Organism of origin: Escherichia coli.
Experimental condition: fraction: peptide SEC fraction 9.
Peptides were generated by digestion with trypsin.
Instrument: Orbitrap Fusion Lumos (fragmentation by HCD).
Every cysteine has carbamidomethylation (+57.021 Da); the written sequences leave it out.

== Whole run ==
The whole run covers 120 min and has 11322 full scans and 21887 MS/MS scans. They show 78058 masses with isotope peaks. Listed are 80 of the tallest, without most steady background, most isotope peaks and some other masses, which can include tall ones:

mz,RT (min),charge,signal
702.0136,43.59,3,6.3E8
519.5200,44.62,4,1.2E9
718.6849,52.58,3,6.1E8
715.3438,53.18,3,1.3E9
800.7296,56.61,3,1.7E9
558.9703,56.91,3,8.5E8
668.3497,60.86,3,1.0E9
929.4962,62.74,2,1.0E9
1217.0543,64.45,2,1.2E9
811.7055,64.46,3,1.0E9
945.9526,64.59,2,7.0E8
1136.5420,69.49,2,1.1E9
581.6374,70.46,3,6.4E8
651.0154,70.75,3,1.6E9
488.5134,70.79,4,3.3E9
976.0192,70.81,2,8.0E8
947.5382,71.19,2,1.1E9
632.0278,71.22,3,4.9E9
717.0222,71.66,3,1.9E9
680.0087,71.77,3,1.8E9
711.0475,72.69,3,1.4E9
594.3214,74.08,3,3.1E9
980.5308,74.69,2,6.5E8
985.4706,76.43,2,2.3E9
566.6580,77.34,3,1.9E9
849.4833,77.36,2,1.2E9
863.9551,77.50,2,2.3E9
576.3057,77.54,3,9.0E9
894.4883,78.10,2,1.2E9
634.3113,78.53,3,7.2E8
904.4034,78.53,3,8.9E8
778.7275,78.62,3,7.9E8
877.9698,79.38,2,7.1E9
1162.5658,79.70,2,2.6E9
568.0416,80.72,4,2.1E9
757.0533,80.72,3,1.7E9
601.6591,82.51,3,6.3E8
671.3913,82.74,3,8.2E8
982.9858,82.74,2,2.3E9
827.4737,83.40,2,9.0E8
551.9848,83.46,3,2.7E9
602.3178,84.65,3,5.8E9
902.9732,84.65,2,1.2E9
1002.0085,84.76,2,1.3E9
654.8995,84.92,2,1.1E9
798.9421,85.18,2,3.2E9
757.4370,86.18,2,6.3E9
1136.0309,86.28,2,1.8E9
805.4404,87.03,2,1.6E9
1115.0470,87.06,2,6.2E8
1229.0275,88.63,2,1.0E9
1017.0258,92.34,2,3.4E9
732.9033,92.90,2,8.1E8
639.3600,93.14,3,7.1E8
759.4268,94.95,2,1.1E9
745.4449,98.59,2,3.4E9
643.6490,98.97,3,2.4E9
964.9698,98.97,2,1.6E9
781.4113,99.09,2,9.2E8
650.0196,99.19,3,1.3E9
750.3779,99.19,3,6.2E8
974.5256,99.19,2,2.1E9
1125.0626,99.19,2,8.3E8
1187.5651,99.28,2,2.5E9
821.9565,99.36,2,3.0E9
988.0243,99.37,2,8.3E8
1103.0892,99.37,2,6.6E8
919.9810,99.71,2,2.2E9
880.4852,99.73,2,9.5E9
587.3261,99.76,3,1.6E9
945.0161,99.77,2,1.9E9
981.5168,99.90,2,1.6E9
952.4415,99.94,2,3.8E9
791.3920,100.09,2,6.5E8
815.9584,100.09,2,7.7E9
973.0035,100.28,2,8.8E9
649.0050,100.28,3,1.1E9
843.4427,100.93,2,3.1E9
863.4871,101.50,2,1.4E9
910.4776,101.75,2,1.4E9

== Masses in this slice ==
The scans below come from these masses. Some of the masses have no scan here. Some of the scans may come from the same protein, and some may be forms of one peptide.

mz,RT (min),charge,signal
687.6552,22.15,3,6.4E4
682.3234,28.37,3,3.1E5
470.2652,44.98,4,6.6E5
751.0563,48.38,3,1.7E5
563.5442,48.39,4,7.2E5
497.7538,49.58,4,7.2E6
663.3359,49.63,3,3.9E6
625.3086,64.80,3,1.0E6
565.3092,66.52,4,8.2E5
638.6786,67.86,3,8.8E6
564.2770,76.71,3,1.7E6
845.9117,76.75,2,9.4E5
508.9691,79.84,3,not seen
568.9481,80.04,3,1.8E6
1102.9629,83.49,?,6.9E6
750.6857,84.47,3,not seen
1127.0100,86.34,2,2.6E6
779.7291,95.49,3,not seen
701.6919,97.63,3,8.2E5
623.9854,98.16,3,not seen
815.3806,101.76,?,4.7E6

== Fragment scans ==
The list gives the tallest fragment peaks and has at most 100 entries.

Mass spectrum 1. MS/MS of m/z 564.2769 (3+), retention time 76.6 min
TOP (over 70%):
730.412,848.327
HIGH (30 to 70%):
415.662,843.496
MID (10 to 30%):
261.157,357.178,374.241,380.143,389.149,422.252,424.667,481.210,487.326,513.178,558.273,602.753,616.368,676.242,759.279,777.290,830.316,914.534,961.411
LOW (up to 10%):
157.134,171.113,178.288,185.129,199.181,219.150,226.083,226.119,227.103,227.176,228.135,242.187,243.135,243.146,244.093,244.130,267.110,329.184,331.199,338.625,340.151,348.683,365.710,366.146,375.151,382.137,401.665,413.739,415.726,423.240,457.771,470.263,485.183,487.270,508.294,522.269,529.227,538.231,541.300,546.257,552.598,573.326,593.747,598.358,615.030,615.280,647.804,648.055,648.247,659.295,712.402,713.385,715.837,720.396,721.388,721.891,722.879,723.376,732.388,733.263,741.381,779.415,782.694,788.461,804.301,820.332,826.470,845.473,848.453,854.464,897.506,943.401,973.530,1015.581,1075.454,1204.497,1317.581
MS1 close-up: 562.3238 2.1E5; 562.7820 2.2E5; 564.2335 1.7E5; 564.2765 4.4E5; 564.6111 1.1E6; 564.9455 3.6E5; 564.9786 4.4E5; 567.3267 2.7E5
Labelled peaks:
  157.134 internal-AI-CO
  185.129 internal-AI
  199.181 internal-LI-CO
  226.083 internal-NE-H2O
  227.176 internal-LI
  228.135 internal-IN
  243.135 internal-EL
  243.146 y2-H2O
  244.093 internal-NE
  244.130 y2-NH3
  261.157 y2
  267.110 b2
  338.625 b5(2+)
  357.178 internal-INE
  365.710 y6(2+)
  374.241 y3
  380.143 b6-H2O(2+)
  382.137 b3
  389.149 b6(2+)
  413.739 y7-NH3(2+)
  415.662 b7-H2O(2+)
  422.252 y7(2+)
  424.667 b7(2+)
  457.771 y8(2+)
  470.263 internal-INEL
  481.210 b8(2+)
  485.183 a4
  487.326 y4
  508.294 y9(2+)
  513.178 b4
  529.227 b9-H2O(2+)
  538.231 b9(2+)
  558.273 prec-H2O(3+)
  593.747 b10-H2O(2+)
  598.358 y5-H2O
  602.753 b10(2+)
  616.368 y5
  648.247 a5
  659.295 b11(2+)
  676.242 b5
  712.402 y6-H2O
  713.385 y6-NH3
  715.837 b12(2+)
  730.412 y6
  759.279 b6-H2O
  777.290 b6
  820.332 a7
  826.470 y7-NH3
  830.316 b7-H2O
  843.496 y7
  848.327 b7
  897.506 y8-NH3
  914.534 y8
  943.401 b8-H2O
  961.411 b8
  1015.581 y9
  1075.454 b9
  1204.497 b10
  1317.581 b11
Peptide: HEDMYTAINELINK [99%]
Probable second peptide in the scan: TVRPMFLQFIEPSK/3 at m/z 564.98, with y3 331.199, y5 573.326, y6 720.396, b6 732.388, b7 845.473, y7 848.453, b8 973.530

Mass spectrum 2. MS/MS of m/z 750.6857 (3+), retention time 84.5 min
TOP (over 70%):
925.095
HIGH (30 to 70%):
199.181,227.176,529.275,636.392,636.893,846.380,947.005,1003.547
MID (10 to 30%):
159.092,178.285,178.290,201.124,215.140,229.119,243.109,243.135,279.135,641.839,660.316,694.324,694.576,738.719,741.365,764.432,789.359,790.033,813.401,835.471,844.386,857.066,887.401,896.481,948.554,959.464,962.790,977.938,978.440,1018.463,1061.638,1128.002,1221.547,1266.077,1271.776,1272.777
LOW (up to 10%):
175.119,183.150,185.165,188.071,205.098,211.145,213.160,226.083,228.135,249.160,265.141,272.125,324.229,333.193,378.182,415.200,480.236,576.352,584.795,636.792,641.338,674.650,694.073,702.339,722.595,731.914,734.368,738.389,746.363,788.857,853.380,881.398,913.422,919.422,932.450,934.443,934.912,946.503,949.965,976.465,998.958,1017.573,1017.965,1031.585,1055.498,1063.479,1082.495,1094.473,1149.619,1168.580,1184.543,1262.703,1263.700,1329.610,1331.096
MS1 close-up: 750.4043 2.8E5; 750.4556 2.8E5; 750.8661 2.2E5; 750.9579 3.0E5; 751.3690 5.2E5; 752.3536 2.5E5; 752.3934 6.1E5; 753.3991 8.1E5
Labelled peaks: none made
Peptide: no peptide assigned

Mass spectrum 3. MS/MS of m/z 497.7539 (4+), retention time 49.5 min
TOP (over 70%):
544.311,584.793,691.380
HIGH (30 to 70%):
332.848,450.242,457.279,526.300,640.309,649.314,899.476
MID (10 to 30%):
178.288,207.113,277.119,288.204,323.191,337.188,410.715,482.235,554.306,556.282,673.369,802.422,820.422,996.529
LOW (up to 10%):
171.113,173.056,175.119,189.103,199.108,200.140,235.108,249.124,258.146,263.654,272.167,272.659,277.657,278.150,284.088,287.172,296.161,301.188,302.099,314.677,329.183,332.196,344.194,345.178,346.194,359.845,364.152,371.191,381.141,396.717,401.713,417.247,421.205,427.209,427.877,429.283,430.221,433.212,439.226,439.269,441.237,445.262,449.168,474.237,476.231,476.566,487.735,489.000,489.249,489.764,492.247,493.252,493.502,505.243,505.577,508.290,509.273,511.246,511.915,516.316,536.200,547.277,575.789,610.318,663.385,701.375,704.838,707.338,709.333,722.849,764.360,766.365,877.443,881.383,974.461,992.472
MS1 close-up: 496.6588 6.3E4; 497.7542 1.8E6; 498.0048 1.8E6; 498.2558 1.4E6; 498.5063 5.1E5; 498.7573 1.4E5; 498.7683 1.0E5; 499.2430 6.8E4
Labelled peaks:
  171.113 internal-GL
  173.056 internal-GD
  175.119 y1
  199.108 internal-PT
  200.140 b2
  207.113 internal-SF-CO
  235.108 internal-SF
  249.124 internal-TF
  258.146 internal-SGL
  263.654 b6-H2O(2+)
  272.659 b6(2+)
  277.119 internal-FE
  277.657 y4(2+)
  278.150 internal-PPT-H2O
  284.088 internal-EGD-H2O
  287.172 b3
  288.204 y2
  296.161 internal-PPT
  302.099 internal-EGD
  329.183 internal-ASGL
  332.848 y8(3+)
  337.188 b7-H2O(2+)
  344.194 b4
  345.178 internal-SGLS
  346.194 b7(2+)
  364.152 internal-SFE
  371.191 y9(3+)
  401.713 y6(2+)
  410.715 b8(2+)
  417.247 y3
  429.283 a5
  430.221 b9-H2O(2+)
  433.212 y11(3+)
  439.226 b9(2+)
  439.269 b5-H2O
  441.237 y7-H2O(2+)
  449.168 internal-FEGD
  450.242 y7(2+)
  457.279 b5
  482.235 y12(3+)
  487.735 b10-H2O(2+)
  489.764 y8-H2O(2+)
  493.252 prec-H2O(4+)
  493.502 prec-NH3(4+)
  511.246 y13(3+)
  516.316 a6
  526.300 b6-H2O
  544.311 b6
  547.277 y9-H2O(2+)
  554.306 y4
  556.282 y9(2+)
  575.789 y10-H2O(2+)
  584.793 y10(2+)
  640.309 y11-H2O(2+)
  649.314 y11(2+)
  663.385 a7
  673.369 b7-H2O
  691.380 b7
  701.375 y5
  709.333 b14-NH3(2+)
  722.849 y12(2+)
  766.365 y13(2+)
  802.422 y6
  820.422 b8
  877.443 b9
  899.476 y7
  974.461 b10-H2O
  992.472 b10
  996.529 y8
Peptide: KASGLSFEGDPPTFHELR [99%]

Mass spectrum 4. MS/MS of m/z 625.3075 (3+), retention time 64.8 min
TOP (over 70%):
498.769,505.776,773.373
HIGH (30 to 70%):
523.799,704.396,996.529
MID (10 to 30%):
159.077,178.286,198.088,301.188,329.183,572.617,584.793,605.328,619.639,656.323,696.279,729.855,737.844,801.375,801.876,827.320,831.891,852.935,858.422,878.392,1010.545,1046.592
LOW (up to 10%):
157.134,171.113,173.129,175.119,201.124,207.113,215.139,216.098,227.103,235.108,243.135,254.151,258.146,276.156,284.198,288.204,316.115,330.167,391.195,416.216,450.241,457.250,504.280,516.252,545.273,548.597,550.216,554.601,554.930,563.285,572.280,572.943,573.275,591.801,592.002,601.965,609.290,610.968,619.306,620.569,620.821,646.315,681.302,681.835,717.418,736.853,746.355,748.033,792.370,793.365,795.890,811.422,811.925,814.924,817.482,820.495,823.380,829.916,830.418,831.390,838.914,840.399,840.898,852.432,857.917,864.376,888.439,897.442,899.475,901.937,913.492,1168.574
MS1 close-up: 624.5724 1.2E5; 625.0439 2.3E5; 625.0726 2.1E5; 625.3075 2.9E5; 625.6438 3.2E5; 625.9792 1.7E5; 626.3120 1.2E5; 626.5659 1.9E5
Relative to scan 3, this peptide measures about 114.09 Da lighter. Shared peaks include that scan's y1, y2, y7, y7(2+), y8 and y10(2+). Shifted by that mass: scan 3's b10 to 878.392 (b9 here).
Labelled peaks:
  159.077 b2
  175.119 y1
  198.088 b3-H2O
  216.098 b3
  258.146 internal-SGL
  288.204 y2
  301.188 a4
  316.115 internal-E[Methyl]GD
  329.183 b4
  416.216 b5
  450.241 y7(2+)
  498.769 y8(2+)
  545.273 b6-H2O
  563.285 b6
  572.617 y15(3+)
  584.793 y10(2+)
  619.306 prec-H2O(3+)
  619.639 prec-NH3(3+)
  656.323 y11(2+)
  729.855 y12(2+)
  773.373 y13(2+)
  829.916 y14(2+)
  830.418 y14(2+) iso1
  858.422 y15(2+)
  878.392 b9
  899.475 y7
  901.937 y16(2+)
  996.529 y8
  1168.574 y10
Peptide: ASGLSFE[Methyl]GDPPTFHELR [80%]; else ASGLSFEGD[Methyl]PPTFHELR [5%]
The fragments leave the site open.

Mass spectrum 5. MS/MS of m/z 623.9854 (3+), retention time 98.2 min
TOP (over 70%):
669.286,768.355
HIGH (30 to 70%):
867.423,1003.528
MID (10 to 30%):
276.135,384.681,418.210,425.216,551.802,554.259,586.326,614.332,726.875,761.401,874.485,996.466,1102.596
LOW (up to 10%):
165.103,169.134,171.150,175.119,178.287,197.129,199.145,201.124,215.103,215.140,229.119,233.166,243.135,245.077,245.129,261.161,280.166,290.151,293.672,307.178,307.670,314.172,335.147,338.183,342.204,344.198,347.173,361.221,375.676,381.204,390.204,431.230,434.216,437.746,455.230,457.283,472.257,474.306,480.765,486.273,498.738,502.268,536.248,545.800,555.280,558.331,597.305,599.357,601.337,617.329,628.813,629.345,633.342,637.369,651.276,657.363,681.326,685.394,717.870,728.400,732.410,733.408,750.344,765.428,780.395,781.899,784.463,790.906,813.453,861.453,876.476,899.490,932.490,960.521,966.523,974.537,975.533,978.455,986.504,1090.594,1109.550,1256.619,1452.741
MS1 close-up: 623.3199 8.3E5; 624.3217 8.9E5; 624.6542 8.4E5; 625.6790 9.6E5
Labelled peaks:
  169.134 internal-PV-CO
  171.150 internal-VV-CO
  175.119 y1
  197.129 internal-PV
  199.145 internal-VV
  201.124 internal-EV-CO
  215.103 internal-VD
  215.140 internal-LE-CO
  229.119 internal-EV
  233.166 internal-FL-CO
  243.135 internal-LE
  245.077 internal-DE
  261.161 internal-FL
  276.135 internal-FQ
  290.151 b3
  314.172 internal-VVD
  335.147 y5(2+)
  338.183 y2
  342.204 internal-LEV
  344.198 internal-PVF
  347.173 internal-AFQ
  375.676 y6-H2O(2+)
  384.681 y6(2+)
  390.204 internal-FLE
  418.210 b4
  425.216 y3
  434.216 y7(2+)
  457.283 internal-PVFL
  472.257 internal-FQPV
  498.738 y8(2+)
  536.248 y4-H2O
  554.259 y4
  555.280 y9(2+)
  586.326 internal-PVFLE
  597.305 b6-NH3
  614.332 b6
  628.813 y10(2+)
  651.276 y5-H2O
  669.286 y5
  685.394 internal-PVFLEV
  717.870 y12-H2O(2+)
  726.875 y12(2+)
  733.408 a7
  750.344 y6-H2O
  761.401 b7
  768.355 y6
  781.899 y13-H2O(2+)
  790.906 y13(2+)
  867.423 y7
  874.485 b8
  975.533 a9
  978.455 y8-H2O
  986.504 b9-NH3
  996.466 y8
  1003.528 b9
  1102.596 b10
  1109.550 y9
  1256.619 y10
  1452.741 y12
Peptide: AAFQPVFLEVVDESYR [99%]

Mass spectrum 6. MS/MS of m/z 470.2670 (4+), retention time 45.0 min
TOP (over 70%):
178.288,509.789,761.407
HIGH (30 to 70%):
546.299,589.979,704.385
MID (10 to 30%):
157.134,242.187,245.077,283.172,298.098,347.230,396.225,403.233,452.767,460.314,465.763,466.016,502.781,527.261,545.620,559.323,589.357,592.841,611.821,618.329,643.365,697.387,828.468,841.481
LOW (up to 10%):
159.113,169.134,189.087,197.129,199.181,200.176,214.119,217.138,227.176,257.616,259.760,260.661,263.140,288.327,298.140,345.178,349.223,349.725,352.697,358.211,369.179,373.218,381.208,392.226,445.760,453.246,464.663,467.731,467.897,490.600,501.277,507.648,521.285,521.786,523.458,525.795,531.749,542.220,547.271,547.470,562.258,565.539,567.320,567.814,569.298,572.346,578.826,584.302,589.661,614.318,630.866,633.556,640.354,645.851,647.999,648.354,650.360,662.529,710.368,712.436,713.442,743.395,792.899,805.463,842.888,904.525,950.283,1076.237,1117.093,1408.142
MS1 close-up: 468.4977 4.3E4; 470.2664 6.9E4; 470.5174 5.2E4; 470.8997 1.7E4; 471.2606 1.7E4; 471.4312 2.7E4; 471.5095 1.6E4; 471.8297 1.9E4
Labelled peaks:
  242.187 b2
  358.211 y3
  465.763 prec-H2O(4+)
  466.016 prec-H2O(4+) iso1
  525.795 b9(2+)
  546.299 y14(3+)
  592.841 y10(2+)
  618.329 y5
  630.866 b11(2+)
  643.365 y11(2+)
  704.385 b12(2+)
  828.468 y7
Peptide: LKSTYTDKLPLM[Oxidation]INPK [90%]

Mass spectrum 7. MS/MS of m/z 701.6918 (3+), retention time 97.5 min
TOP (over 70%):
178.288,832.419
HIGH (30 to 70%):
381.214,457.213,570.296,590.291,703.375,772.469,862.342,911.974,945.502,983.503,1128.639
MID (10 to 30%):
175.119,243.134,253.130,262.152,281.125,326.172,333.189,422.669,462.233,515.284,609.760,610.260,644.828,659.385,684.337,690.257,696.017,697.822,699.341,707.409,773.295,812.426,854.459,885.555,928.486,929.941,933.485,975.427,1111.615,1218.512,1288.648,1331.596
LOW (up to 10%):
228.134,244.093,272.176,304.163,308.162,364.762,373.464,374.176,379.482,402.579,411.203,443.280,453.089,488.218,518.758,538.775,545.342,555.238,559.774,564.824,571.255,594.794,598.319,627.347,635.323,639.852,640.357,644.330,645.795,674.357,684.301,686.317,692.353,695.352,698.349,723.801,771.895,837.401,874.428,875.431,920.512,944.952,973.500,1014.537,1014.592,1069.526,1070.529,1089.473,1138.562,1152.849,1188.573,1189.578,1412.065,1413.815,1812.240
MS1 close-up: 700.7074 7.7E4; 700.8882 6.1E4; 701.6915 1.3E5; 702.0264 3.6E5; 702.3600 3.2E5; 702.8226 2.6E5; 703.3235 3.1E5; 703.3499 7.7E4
Labelled peaks:
  175.119 y1
  253.130 a2
  281.125 b2
  304.163 y2
  422.669 b7-H2O(2+)
  443.280 y7(2+)
  488.218 b8(2+)
  545.342 y4
  564.824 y9(2+)
  609.760 b10(2+)
  610.260 b10(2+) iso1
  659.385 y5
  690.257 b5
  696.017 prec-NH3(3+)
  707.409 y12(2+)
  772.469 y6
  773.295 b6-H2O
  854.459 y14(2+)
  862.342 b7
  885.555 y7
  911.974 y15(2+)
  975.427 b8
  983.503 y16(2+)
  1014.592 y8
  1089.473 b9
  1111.615 y9-NH3
  1128.639 y9
  1218.512 b10
  1331.596 b11
  1413.815 y12
Peptide: HE[Methyl]DMYTAINELINKLER [90%]

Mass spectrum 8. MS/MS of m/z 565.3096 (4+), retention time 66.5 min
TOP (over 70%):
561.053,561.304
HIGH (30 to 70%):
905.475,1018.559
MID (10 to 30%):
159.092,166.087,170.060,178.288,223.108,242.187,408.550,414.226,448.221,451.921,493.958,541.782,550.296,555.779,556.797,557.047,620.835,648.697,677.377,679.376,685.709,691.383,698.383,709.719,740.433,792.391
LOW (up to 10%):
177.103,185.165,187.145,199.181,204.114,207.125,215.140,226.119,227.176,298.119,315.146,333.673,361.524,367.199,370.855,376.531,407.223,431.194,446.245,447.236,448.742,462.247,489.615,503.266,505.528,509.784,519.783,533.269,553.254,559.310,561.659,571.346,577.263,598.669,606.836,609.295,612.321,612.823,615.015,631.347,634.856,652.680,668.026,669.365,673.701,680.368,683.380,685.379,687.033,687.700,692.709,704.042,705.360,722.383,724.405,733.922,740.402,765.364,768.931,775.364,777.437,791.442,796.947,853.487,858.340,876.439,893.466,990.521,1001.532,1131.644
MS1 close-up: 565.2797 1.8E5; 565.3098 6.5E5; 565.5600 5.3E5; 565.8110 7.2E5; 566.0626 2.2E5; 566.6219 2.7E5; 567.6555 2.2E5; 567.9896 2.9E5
Labelled peaks:
  159.092 imm(W)
  166.087 y1
  199.181 internal-LI-CO
  223.108 y2
  226.119 internal-PQ
  227.176 internal-LI
  298.119 b2-NH3
  315.146 b2
  333.673 b5(2+)
  376.531 b9(3+)
  414.226 b10(3+)
  431.194 y4-NH3
  447.236 b7(2+)
  448.221 y4
  451.921 b11(3+)
  462.247 internal-INPH
  489.615 b12(3+)
  509.784 y9(2+)
  553.254 b4
  555.779 b9-NH3(2+)
  561.053 prec-NH3(4+)
  561.304 prec-NH3(4+) iso1
  577.263 y5
  612.321 b10-NH3(2+)
  612.823 b10-NH3(2+) iso1
  615.015 y16(3+)
  620.835 b10(2+)
  634.856 y11(2+)
  648.697 y17(3+)
  677.377 b11(2+)
  679.376 b17(3+)
  683.380 y12(2+)
  691.383 y18(3+)
  698.383 b18(3+)
  705.360 y6
  733.922 b12(2+)
  740.402 y13(2+)
  775.364 y7-NH3
  777.437 b13(2+)
  792.391 y7
  796.947 y14(2+)
  853.487 y15(2+)
  876.439 b7-NH3
  893.466 b7
  905.475 y8
  990.521 b8
  1001.532 y9-NH3
  1018.559 y9
  1131.644 y10
Peptide: WQTHLINPHIILSKEPQGF [99%]

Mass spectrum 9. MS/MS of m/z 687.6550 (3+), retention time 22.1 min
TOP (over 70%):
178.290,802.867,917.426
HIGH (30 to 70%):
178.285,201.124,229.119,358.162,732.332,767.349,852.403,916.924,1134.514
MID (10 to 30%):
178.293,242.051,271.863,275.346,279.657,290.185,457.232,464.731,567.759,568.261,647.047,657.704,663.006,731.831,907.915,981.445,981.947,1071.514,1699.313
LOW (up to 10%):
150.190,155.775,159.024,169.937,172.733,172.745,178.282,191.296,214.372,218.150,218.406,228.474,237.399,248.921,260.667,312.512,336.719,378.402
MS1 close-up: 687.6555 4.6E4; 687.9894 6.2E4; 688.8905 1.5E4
Labelled peaks:
  201.124 a2
  218.150 y2
  229.119 b2
  358.162 b3
  457.232 b4
  567.759 y10(2+)
  568.261 y10(2+) iso1
  731.831 y13(2+)
  732.332 y13(2+) iso1
  767.349 y14(2+)
  802.867 y15(2+)
  852.403 y16(2+)
  907.915 y17-H2O(2+)
  916.924 y17(2+)
  917.426 y17(2+) iso1
  981.445 y18(2+)
  981.947 y18(2+) iso1
  1134.514 y10
Peptide: VEEVAAEQAPNDEKEM[Oxidation]GAK [90%]

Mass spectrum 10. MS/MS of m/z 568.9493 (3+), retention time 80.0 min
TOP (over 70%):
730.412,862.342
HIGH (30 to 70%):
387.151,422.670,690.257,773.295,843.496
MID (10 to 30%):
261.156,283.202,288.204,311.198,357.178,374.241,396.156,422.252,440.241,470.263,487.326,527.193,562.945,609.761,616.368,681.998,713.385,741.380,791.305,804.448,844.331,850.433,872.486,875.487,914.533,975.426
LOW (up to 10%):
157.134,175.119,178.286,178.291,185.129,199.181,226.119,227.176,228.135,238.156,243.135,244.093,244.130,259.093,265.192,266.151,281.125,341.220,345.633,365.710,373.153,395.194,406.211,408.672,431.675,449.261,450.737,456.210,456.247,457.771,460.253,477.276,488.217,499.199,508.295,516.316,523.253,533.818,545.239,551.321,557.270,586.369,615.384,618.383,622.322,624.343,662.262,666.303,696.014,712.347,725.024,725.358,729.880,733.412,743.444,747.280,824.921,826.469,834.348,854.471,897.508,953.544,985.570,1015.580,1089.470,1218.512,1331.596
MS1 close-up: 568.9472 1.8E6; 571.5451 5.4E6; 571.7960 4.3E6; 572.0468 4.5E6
Relative to scan 1, the neutral mass is about 14.02 Da heavier. Recurring here: that scan's y6, y6(2+), y7, y7(2+), y8, y8(2+), y9 and y9(2+). Moved by the same mass, divided by the ion's charge: scan 1's b2 to 281.125, b3 to 396.156, b4 to 527.193, b5 to 690.257, b5(2+) to 345.633.
Labelled peaks:
  157.134 internal-AI-CO
  185.129 internal-AI
  199.181 internal-LI-CO
  227.176 internal-LI
  228.135 internal-IN
  243.135 internal-EL
  244.093 internal-NE
  244.130 y2-NH3
  259.093 internal-E[Methyl]D
  261.156 y2
  281.125 b2
  341.220 internal-LIN
  345.633 b5(2+)
  357.178 internal-INE
  365.710 y6(2+)
  374.241 y3
  387.151 b6-H2O(2+)
  396.156 b3
  422.252 y7(2+)
  422.670 b7-H2O(2+)
  431.675 b7(2+)
  449.261 y8-NH3(2+)
  457.771 y8(2+)
  470.263 internal-INEL
  487.326 y4
  488.217 b8(2+)
  499.199 a4
  508.295 y9(2+)
  527.193 b4
  545.239 b9(2+)
  562.945 prec-H2O(3+)
  609.761 b10(2+)
  616.368 y5
  662.262 a5
  666.303 b11(2+)
  690.257 b5
  713.385 y6-NH3
  730.412 y6
  773.295 b6-H2O
  791.305 b6
  826.469 y7-NH3
  834.348 a7
  843.496 y7
  844.331 b7-H2O
  862.342 b7
  897.508 y8-NH3
  914.533 y8
  975.426 b8
  1015.580 y9
  1089.470 b9
  1218.512 b10
  1331.596 b11
Peptide: HE[Methyl]DMYTAINELINK [85%]

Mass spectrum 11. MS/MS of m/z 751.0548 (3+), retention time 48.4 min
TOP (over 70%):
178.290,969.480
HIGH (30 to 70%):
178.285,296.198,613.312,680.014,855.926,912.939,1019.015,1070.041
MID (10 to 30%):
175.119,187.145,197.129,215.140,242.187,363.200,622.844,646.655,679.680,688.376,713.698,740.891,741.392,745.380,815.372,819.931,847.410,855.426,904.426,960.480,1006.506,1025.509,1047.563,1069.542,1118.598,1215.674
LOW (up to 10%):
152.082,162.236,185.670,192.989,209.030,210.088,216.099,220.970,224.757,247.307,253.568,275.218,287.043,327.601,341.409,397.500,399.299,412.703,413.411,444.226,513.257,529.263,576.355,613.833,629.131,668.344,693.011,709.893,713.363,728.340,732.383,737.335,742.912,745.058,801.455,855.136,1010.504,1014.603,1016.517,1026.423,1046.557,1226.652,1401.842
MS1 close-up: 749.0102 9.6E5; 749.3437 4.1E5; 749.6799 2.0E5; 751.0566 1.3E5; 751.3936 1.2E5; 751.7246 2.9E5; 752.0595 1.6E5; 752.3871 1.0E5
Labelled peaks:
  175.119 y1
  187.145 a2
  197.129 b2-H2O
  215.140 b2
  296.198 b3-H2O
  513.257 y9(2+)
  613.312 y5
  613.833 b11(2+)
  646.655 y17(3+)
  679.680 y18(3+)
  680.014 y18(3+) iso1
  709.893 b13-H2O(2+)
  713.363 y19(3+)
  713.698 y19(3+) iso1
  728.340 y6
  732.383 y13-NH3(2+)
  740.891 y13(2+)
  741.392 y13(2+) iso1
  745.058 prec-H2O(3+)
  745.380 prec-NH3(3+)
  815.372 y7
  819.931 b15(2+)
  855.426 y15(2+)
  855.926 y15(2+) iso1
  904.426 y16-NH3(2+)
  912.939 y16(2+)
  960.480 y17-H2O(2+)
  969.480 y17(2+)
  1010.504 y18-NH3(2+)
  1019.015 y18(2+)
  1025.509 y9
  1069.542 y19(2+)
  1070.041 y19(2+) iso1
  1226.652 b11
Peptide: ITVLDNDGNRKPISN[Deamidated]GAFYR [99%]

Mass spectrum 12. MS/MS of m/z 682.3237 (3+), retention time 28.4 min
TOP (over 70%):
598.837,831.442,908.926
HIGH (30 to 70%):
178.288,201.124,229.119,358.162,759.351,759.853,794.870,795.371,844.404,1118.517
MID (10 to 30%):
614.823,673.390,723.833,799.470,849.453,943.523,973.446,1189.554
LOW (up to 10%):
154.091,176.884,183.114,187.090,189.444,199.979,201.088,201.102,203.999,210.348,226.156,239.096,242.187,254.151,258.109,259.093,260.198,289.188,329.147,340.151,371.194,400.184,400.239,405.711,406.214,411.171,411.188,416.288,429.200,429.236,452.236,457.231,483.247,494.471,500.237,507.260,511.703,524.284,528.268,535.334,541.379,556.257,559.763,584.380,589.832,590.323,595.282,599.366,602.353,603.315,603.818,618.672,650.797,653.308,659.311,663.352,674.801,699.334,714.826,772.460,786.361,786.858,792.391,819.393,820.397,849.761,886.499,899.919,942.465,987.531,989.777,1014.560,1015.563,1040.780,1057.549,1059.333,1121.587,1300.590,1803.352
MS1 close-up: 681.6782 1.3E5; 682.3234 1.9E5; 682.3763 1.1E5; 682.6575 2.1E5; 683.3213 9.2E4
Relative to scan 9, this peptide measures about 15.99 Da lighter. The peaks in common include that scan's b2, b3 and b4. Moved by the same mass, divided by the ion's charge: that scan's y10 to 1118.517, y10(2+) to 559.763, y13(2+) to 723.833, y14(2+) to 759.351, y15(2+) to 794.870.
Labelled peaks:
  201.088 internal-AE
  201.124 a2
  229.119 b2
  258.109 internal-EQ
  259.093 internal-EE
  329.147 internal-AEQ
  340.151 b3-H2O
  358.162 b3
  371.194 internal-EVAA
  400.184 internal-AAEQ
  406.214 y4
  429.200 internal-EEVA
  429.236 a4
  457.231 b4
  528.268 b5
  559.763 y10(2+)
  595.282 y11(2+)
  650.797 y12-NH3(2+)
  659.311 y12(2+)
  663.352 y6
  714.826 y13-H2O(2+)
  723.833 y13(2+)
  759.351 y14(2+)
  759.853 y14(2+) iso1
  786.361 y15-NH3(2+)
  786.858 y15-NH3(2+) iso1
  792.391 y7
  794.870 y15(2+)
  795.371 y15(2+) iso1
  844.404 y16(2+)
  899.919 y17-H2O(2+)
  908.926 y17(2+)
  973.446 y18(2+)
  1118.517 y10
  1189.554 y11
  1300.590 y12-NH3
Peptide: VEEVAAEQAPNDEKEMGAK [99%]

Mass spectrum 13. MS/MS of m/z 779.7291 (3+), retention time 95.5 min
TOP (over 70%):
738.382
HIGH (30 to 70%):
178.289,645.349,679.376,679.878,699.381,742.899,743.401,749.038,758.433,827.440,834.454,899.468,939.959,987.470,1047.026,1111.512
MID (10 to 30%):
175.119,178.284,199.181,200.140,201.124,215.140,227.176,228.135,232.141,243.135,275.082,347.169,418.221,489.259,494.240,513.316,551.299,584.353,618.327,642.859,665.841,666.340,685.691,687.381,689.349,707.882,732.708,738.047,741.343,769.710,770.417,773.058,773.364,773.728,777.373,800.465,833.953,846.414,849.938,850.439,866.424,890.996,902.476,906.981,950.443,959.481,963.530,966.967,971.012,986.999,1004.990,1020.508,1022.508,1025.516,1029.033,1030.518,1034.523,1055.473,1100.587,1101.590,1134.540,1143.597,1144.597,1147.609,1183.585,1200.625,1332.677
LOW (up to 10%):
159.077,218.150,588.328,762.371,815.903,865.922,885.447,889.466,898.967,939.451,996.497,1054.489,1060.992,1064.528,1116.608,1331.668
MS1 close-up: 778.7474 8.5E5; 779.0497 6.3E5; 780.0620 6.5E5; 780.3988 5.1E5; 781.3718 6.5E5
Labelled peaks:
  175.119 y1
  494.240 y9(2+)
  513.316 y4
  584.353 y5
  618.327 b5
  699.381 y6
  770.417 y7
  773.728 prec-H2O(3+)
  827.440 y8
  885.447 b8-NH3
  902.476 b8
  987.470 y9
  1022.508 y19-NH3(2+)
  1116.608 b10
  1134.540 y10
Peptide: YLNNINGLLTSFCGADAPQLR [99%]

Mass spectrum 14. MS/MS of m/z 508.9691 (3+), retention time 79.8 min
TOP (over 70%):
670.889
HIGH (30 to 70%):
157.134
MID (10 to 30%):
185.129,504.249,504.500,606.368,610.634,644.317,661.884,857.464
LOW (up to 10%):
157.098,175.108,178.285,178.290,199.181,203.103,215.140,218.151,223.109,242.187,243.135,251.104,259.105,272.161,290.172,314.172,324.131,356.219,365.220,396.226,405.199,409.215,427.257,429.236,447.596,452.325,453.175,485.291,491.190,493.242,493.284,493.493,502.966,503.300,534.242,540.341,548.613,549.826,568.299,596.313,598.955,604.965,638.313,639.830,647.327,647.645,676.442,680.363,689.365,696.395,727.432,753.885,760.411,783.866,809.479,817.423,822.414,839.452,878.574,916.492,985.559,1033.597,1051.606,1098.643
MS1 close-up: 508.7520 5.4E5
Labelled peaks:
  157.134 a2
  185.129 b2
  203.103 y3(2+)
  215.140 internal-LE-CO
  242.187 internal-LK
  243.135 internal-LE
  272.161 y2-H2O
  290.172 y2
  314.172 b3
  356.219 internal-LEL
  405.199 y3
  427.257 b4
  429.236 y7(2+)
  447.596 y11(3+)
  452.325 internal-LLKP
  485.291 y12(3+)
  493.284 y8(2+)
  502.966 prec-H2O(3+)
  503.300 prec-H2O(3+) iso1
  534.242 y4
  540.341 b5
  549.826 y9(2+)
  568.299 internal-PLLED
  606.368 y10(2+)
  647.327 y5
  661.884 y11-H2O(2+)
  670.889 y11(2+)
  727.432 y12(2+)
  760.411 y6
  839.452 y7-H2O
  857.464 y7
  878.574 b8
  985.559 y8
  1098.643 y9
Peptide: ALELLKPLLEDE[Methyl]K [90%]

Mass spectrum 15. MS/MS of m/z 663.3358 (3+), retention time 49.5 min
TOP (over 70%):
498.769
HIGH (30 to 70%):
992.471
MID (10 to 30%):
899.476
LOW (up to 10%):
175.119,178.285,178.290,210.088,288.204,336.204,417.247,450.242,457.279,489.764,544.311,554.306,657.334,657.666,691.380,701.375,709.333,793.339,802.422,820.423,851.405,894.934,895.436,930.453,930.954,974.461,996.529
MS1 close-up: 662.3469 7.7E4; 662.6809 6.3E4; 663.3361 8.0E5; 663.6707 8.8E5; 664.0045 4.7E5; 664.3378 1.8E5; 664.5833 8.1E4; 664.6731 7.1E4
The same neutral mass as scan 3, at another charge and at about the same time. Recurring here: that scan's y2, y3, y4, y5, y6, y7, y7(2+) and y8.
Labelled peaks:
  175.119 y1
  288.204 y2
  417.247 y3
  450.242 y7(2+)
  457.279 b5
  489.764 y8-H2O(2+)
  498.769 y8(2+)
  544.311 b6
  554.306 y4
  657.334 prec-H2O(3+)
  657.666 prec-NH3(3+)
  691.380 b7
  701.375 y5
  709.333 b14-NH3(2+)
  802.422 y6
  820.423 b8
  894.934 y16(2+)
  895.436 y16(2+) iso1
  899.476 y7
  930.453 y17(2+)
  930.954 y17(2+) iso1
  974.461 b10-H2O
  992.471 b10
  996.529 y8
Peptide: KASGLSFEGDPPTFHELR [99%]

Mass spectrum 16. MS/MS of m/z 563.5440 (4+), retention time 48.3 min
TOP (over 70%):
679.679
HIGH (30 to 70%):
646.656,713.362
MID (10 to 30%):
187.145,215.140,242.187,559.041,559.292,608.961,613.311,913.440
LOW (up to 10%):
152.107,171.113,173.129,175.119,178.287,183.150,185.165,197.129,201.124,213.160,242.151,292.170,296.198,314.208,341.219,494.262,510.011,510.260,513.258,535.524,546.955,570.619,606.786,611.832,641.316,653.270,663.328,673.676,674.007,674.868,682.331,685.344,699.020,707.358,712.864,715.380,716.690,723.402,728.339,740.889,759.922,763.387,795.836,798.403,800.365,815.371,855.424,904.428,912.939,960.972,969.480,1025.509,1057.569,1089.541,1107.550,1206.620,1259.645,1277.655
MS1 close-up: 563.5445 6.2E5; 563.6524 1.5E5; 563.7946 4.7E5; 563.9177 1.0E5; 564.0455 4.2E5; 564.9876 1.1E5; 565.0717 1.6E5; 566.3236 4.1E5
Same neutral mass as scan 11, in a different charge state and at about the same time. The peaks in common include scan 11's y9(2+), y13(2+), y15(2+), y16(2+), y17(2+), y17(3+), y18(3+) and y19(3+).
Labelled peaks:
  173.129 internal-TV-CO
  175.119 y1
  185.165 internal-VL-CO
  187.145 a2
  197.129 b2-H2O
  201.124 internal-TV
  213.160 internal-VL
  215.140 b2
  296.198 b3-H2O
  314.208 b3
  494.262 y13(3+)
  510.011 y18(4+)
  510.260 y18(4+) iso1
  513.258 y9(2+)
  546.955 b15(3+)
  559.041 prec-H2O(4+)
  559.292 prec-NH3(4+)
  570.619 y15(3+)
  608.961 y16(3+)
  613.311 y5
  646.656 y17(3+)
  679.679 y18(3+)
  713.362 y19(3+)
  728.339 y6
  740.889 y13(2+)
  798.403 y14(2+)
  815.371 y7
  855.424 y15(2+)
  904.428 y16-NH3(2+)
  912.939 y16(2+)
  913.440 y16(2+) iso1
  960.972 y17-NH3(2+)
  969.480 y17(2+)
  1025.509 y9
Peptide: ITVLDNDGNRKPISN[Deamidated]GAFYR [99%]

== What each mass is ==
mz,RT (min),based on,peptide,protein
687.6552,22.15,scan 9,VEEVAAEQAPNDEKEM[Oxidation]GAK,yffS
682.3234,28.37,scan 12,VEEVAAEQAPNDEKEMGAK,yffS
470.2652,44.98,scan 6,LKSTYTDKLPLM[Oxidation]INPK,polA
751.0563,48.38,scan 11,ITVLDNDGNRKPISN[Deamidated]GAFYR,yffS
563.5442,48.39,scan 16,ITVLDNDGNRKPISN[Deamidated]GAFYR,yffS
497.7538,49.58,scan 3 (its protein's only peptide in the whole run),KASGLSFEGDPPTFHELR,Integrase encoded by prophage CP-933K partial (Q8X3X5) (rests on one peptide)
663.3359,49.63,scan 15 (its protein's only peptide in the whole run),KASGLSFEGDPPTFHELR,Integrase encoded by prophage CP-933K partial (Q8X3X5) (rests on one peptide)
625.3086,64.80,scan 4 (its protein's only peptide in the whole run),ASGLSFE[Methyl]GDPPTFHELR (site uncertain),Integrase encoded by prophage CP-933K partial (Q8X3X5) (rests on one peptide)
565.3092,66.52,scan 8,WQTHLINPHIILSKEPQGF,yfiA
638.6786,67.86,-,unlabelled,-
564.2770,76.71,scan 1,HEDMYTAINELINK,yfiA
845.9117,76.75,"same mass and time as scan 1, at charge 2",HEDMYTAINELINK,yfiA
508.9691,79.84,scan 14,ALELLKPLLEDE[Methyl]K,polA
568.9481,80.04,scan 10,HE[Methyl]DMYTAINELINK,yfiA
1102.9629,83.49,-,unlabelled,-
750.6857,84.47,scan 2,unlabelled,-
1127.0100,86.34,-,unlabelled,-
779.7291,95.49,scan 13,YLNNINGLLTSFCGADAPQLR,dnaA
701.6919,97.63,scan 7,HE[Methyl]DMYTAINELINKLER,yfiA
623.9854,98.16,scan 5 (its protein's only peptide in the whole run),AAFQPVFLEVVDESYR,bolA (rests on one peptide)
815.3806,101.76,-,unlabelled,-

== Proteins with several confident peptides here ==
- Scans 1, 7, 8 and 10: 3 peptides of Ribosome-associated factor Y (yfiA, P0AD51). These scans cover residues 30-48 and 67-83 of its 113 residues.
- Scans 3, 4 and 15: 2 peptides of Integrase encoded by prophage CP-933K partial (Z0946, Q8X3X5). These scans cover residues 225-242 of its 287 residues.
- Scans 6 and 14: 2 peptides of DNA polymerase I (polA, P00582). These scans cover residues 401-413 and 636-651 of its 928 residues.
- Scans 9, 11, 12 and 16: 2 peptides of Uncharacterized protein YffS (yffS, P76550). These scans cover residues 144-162 and 199-218 of its 269 residues.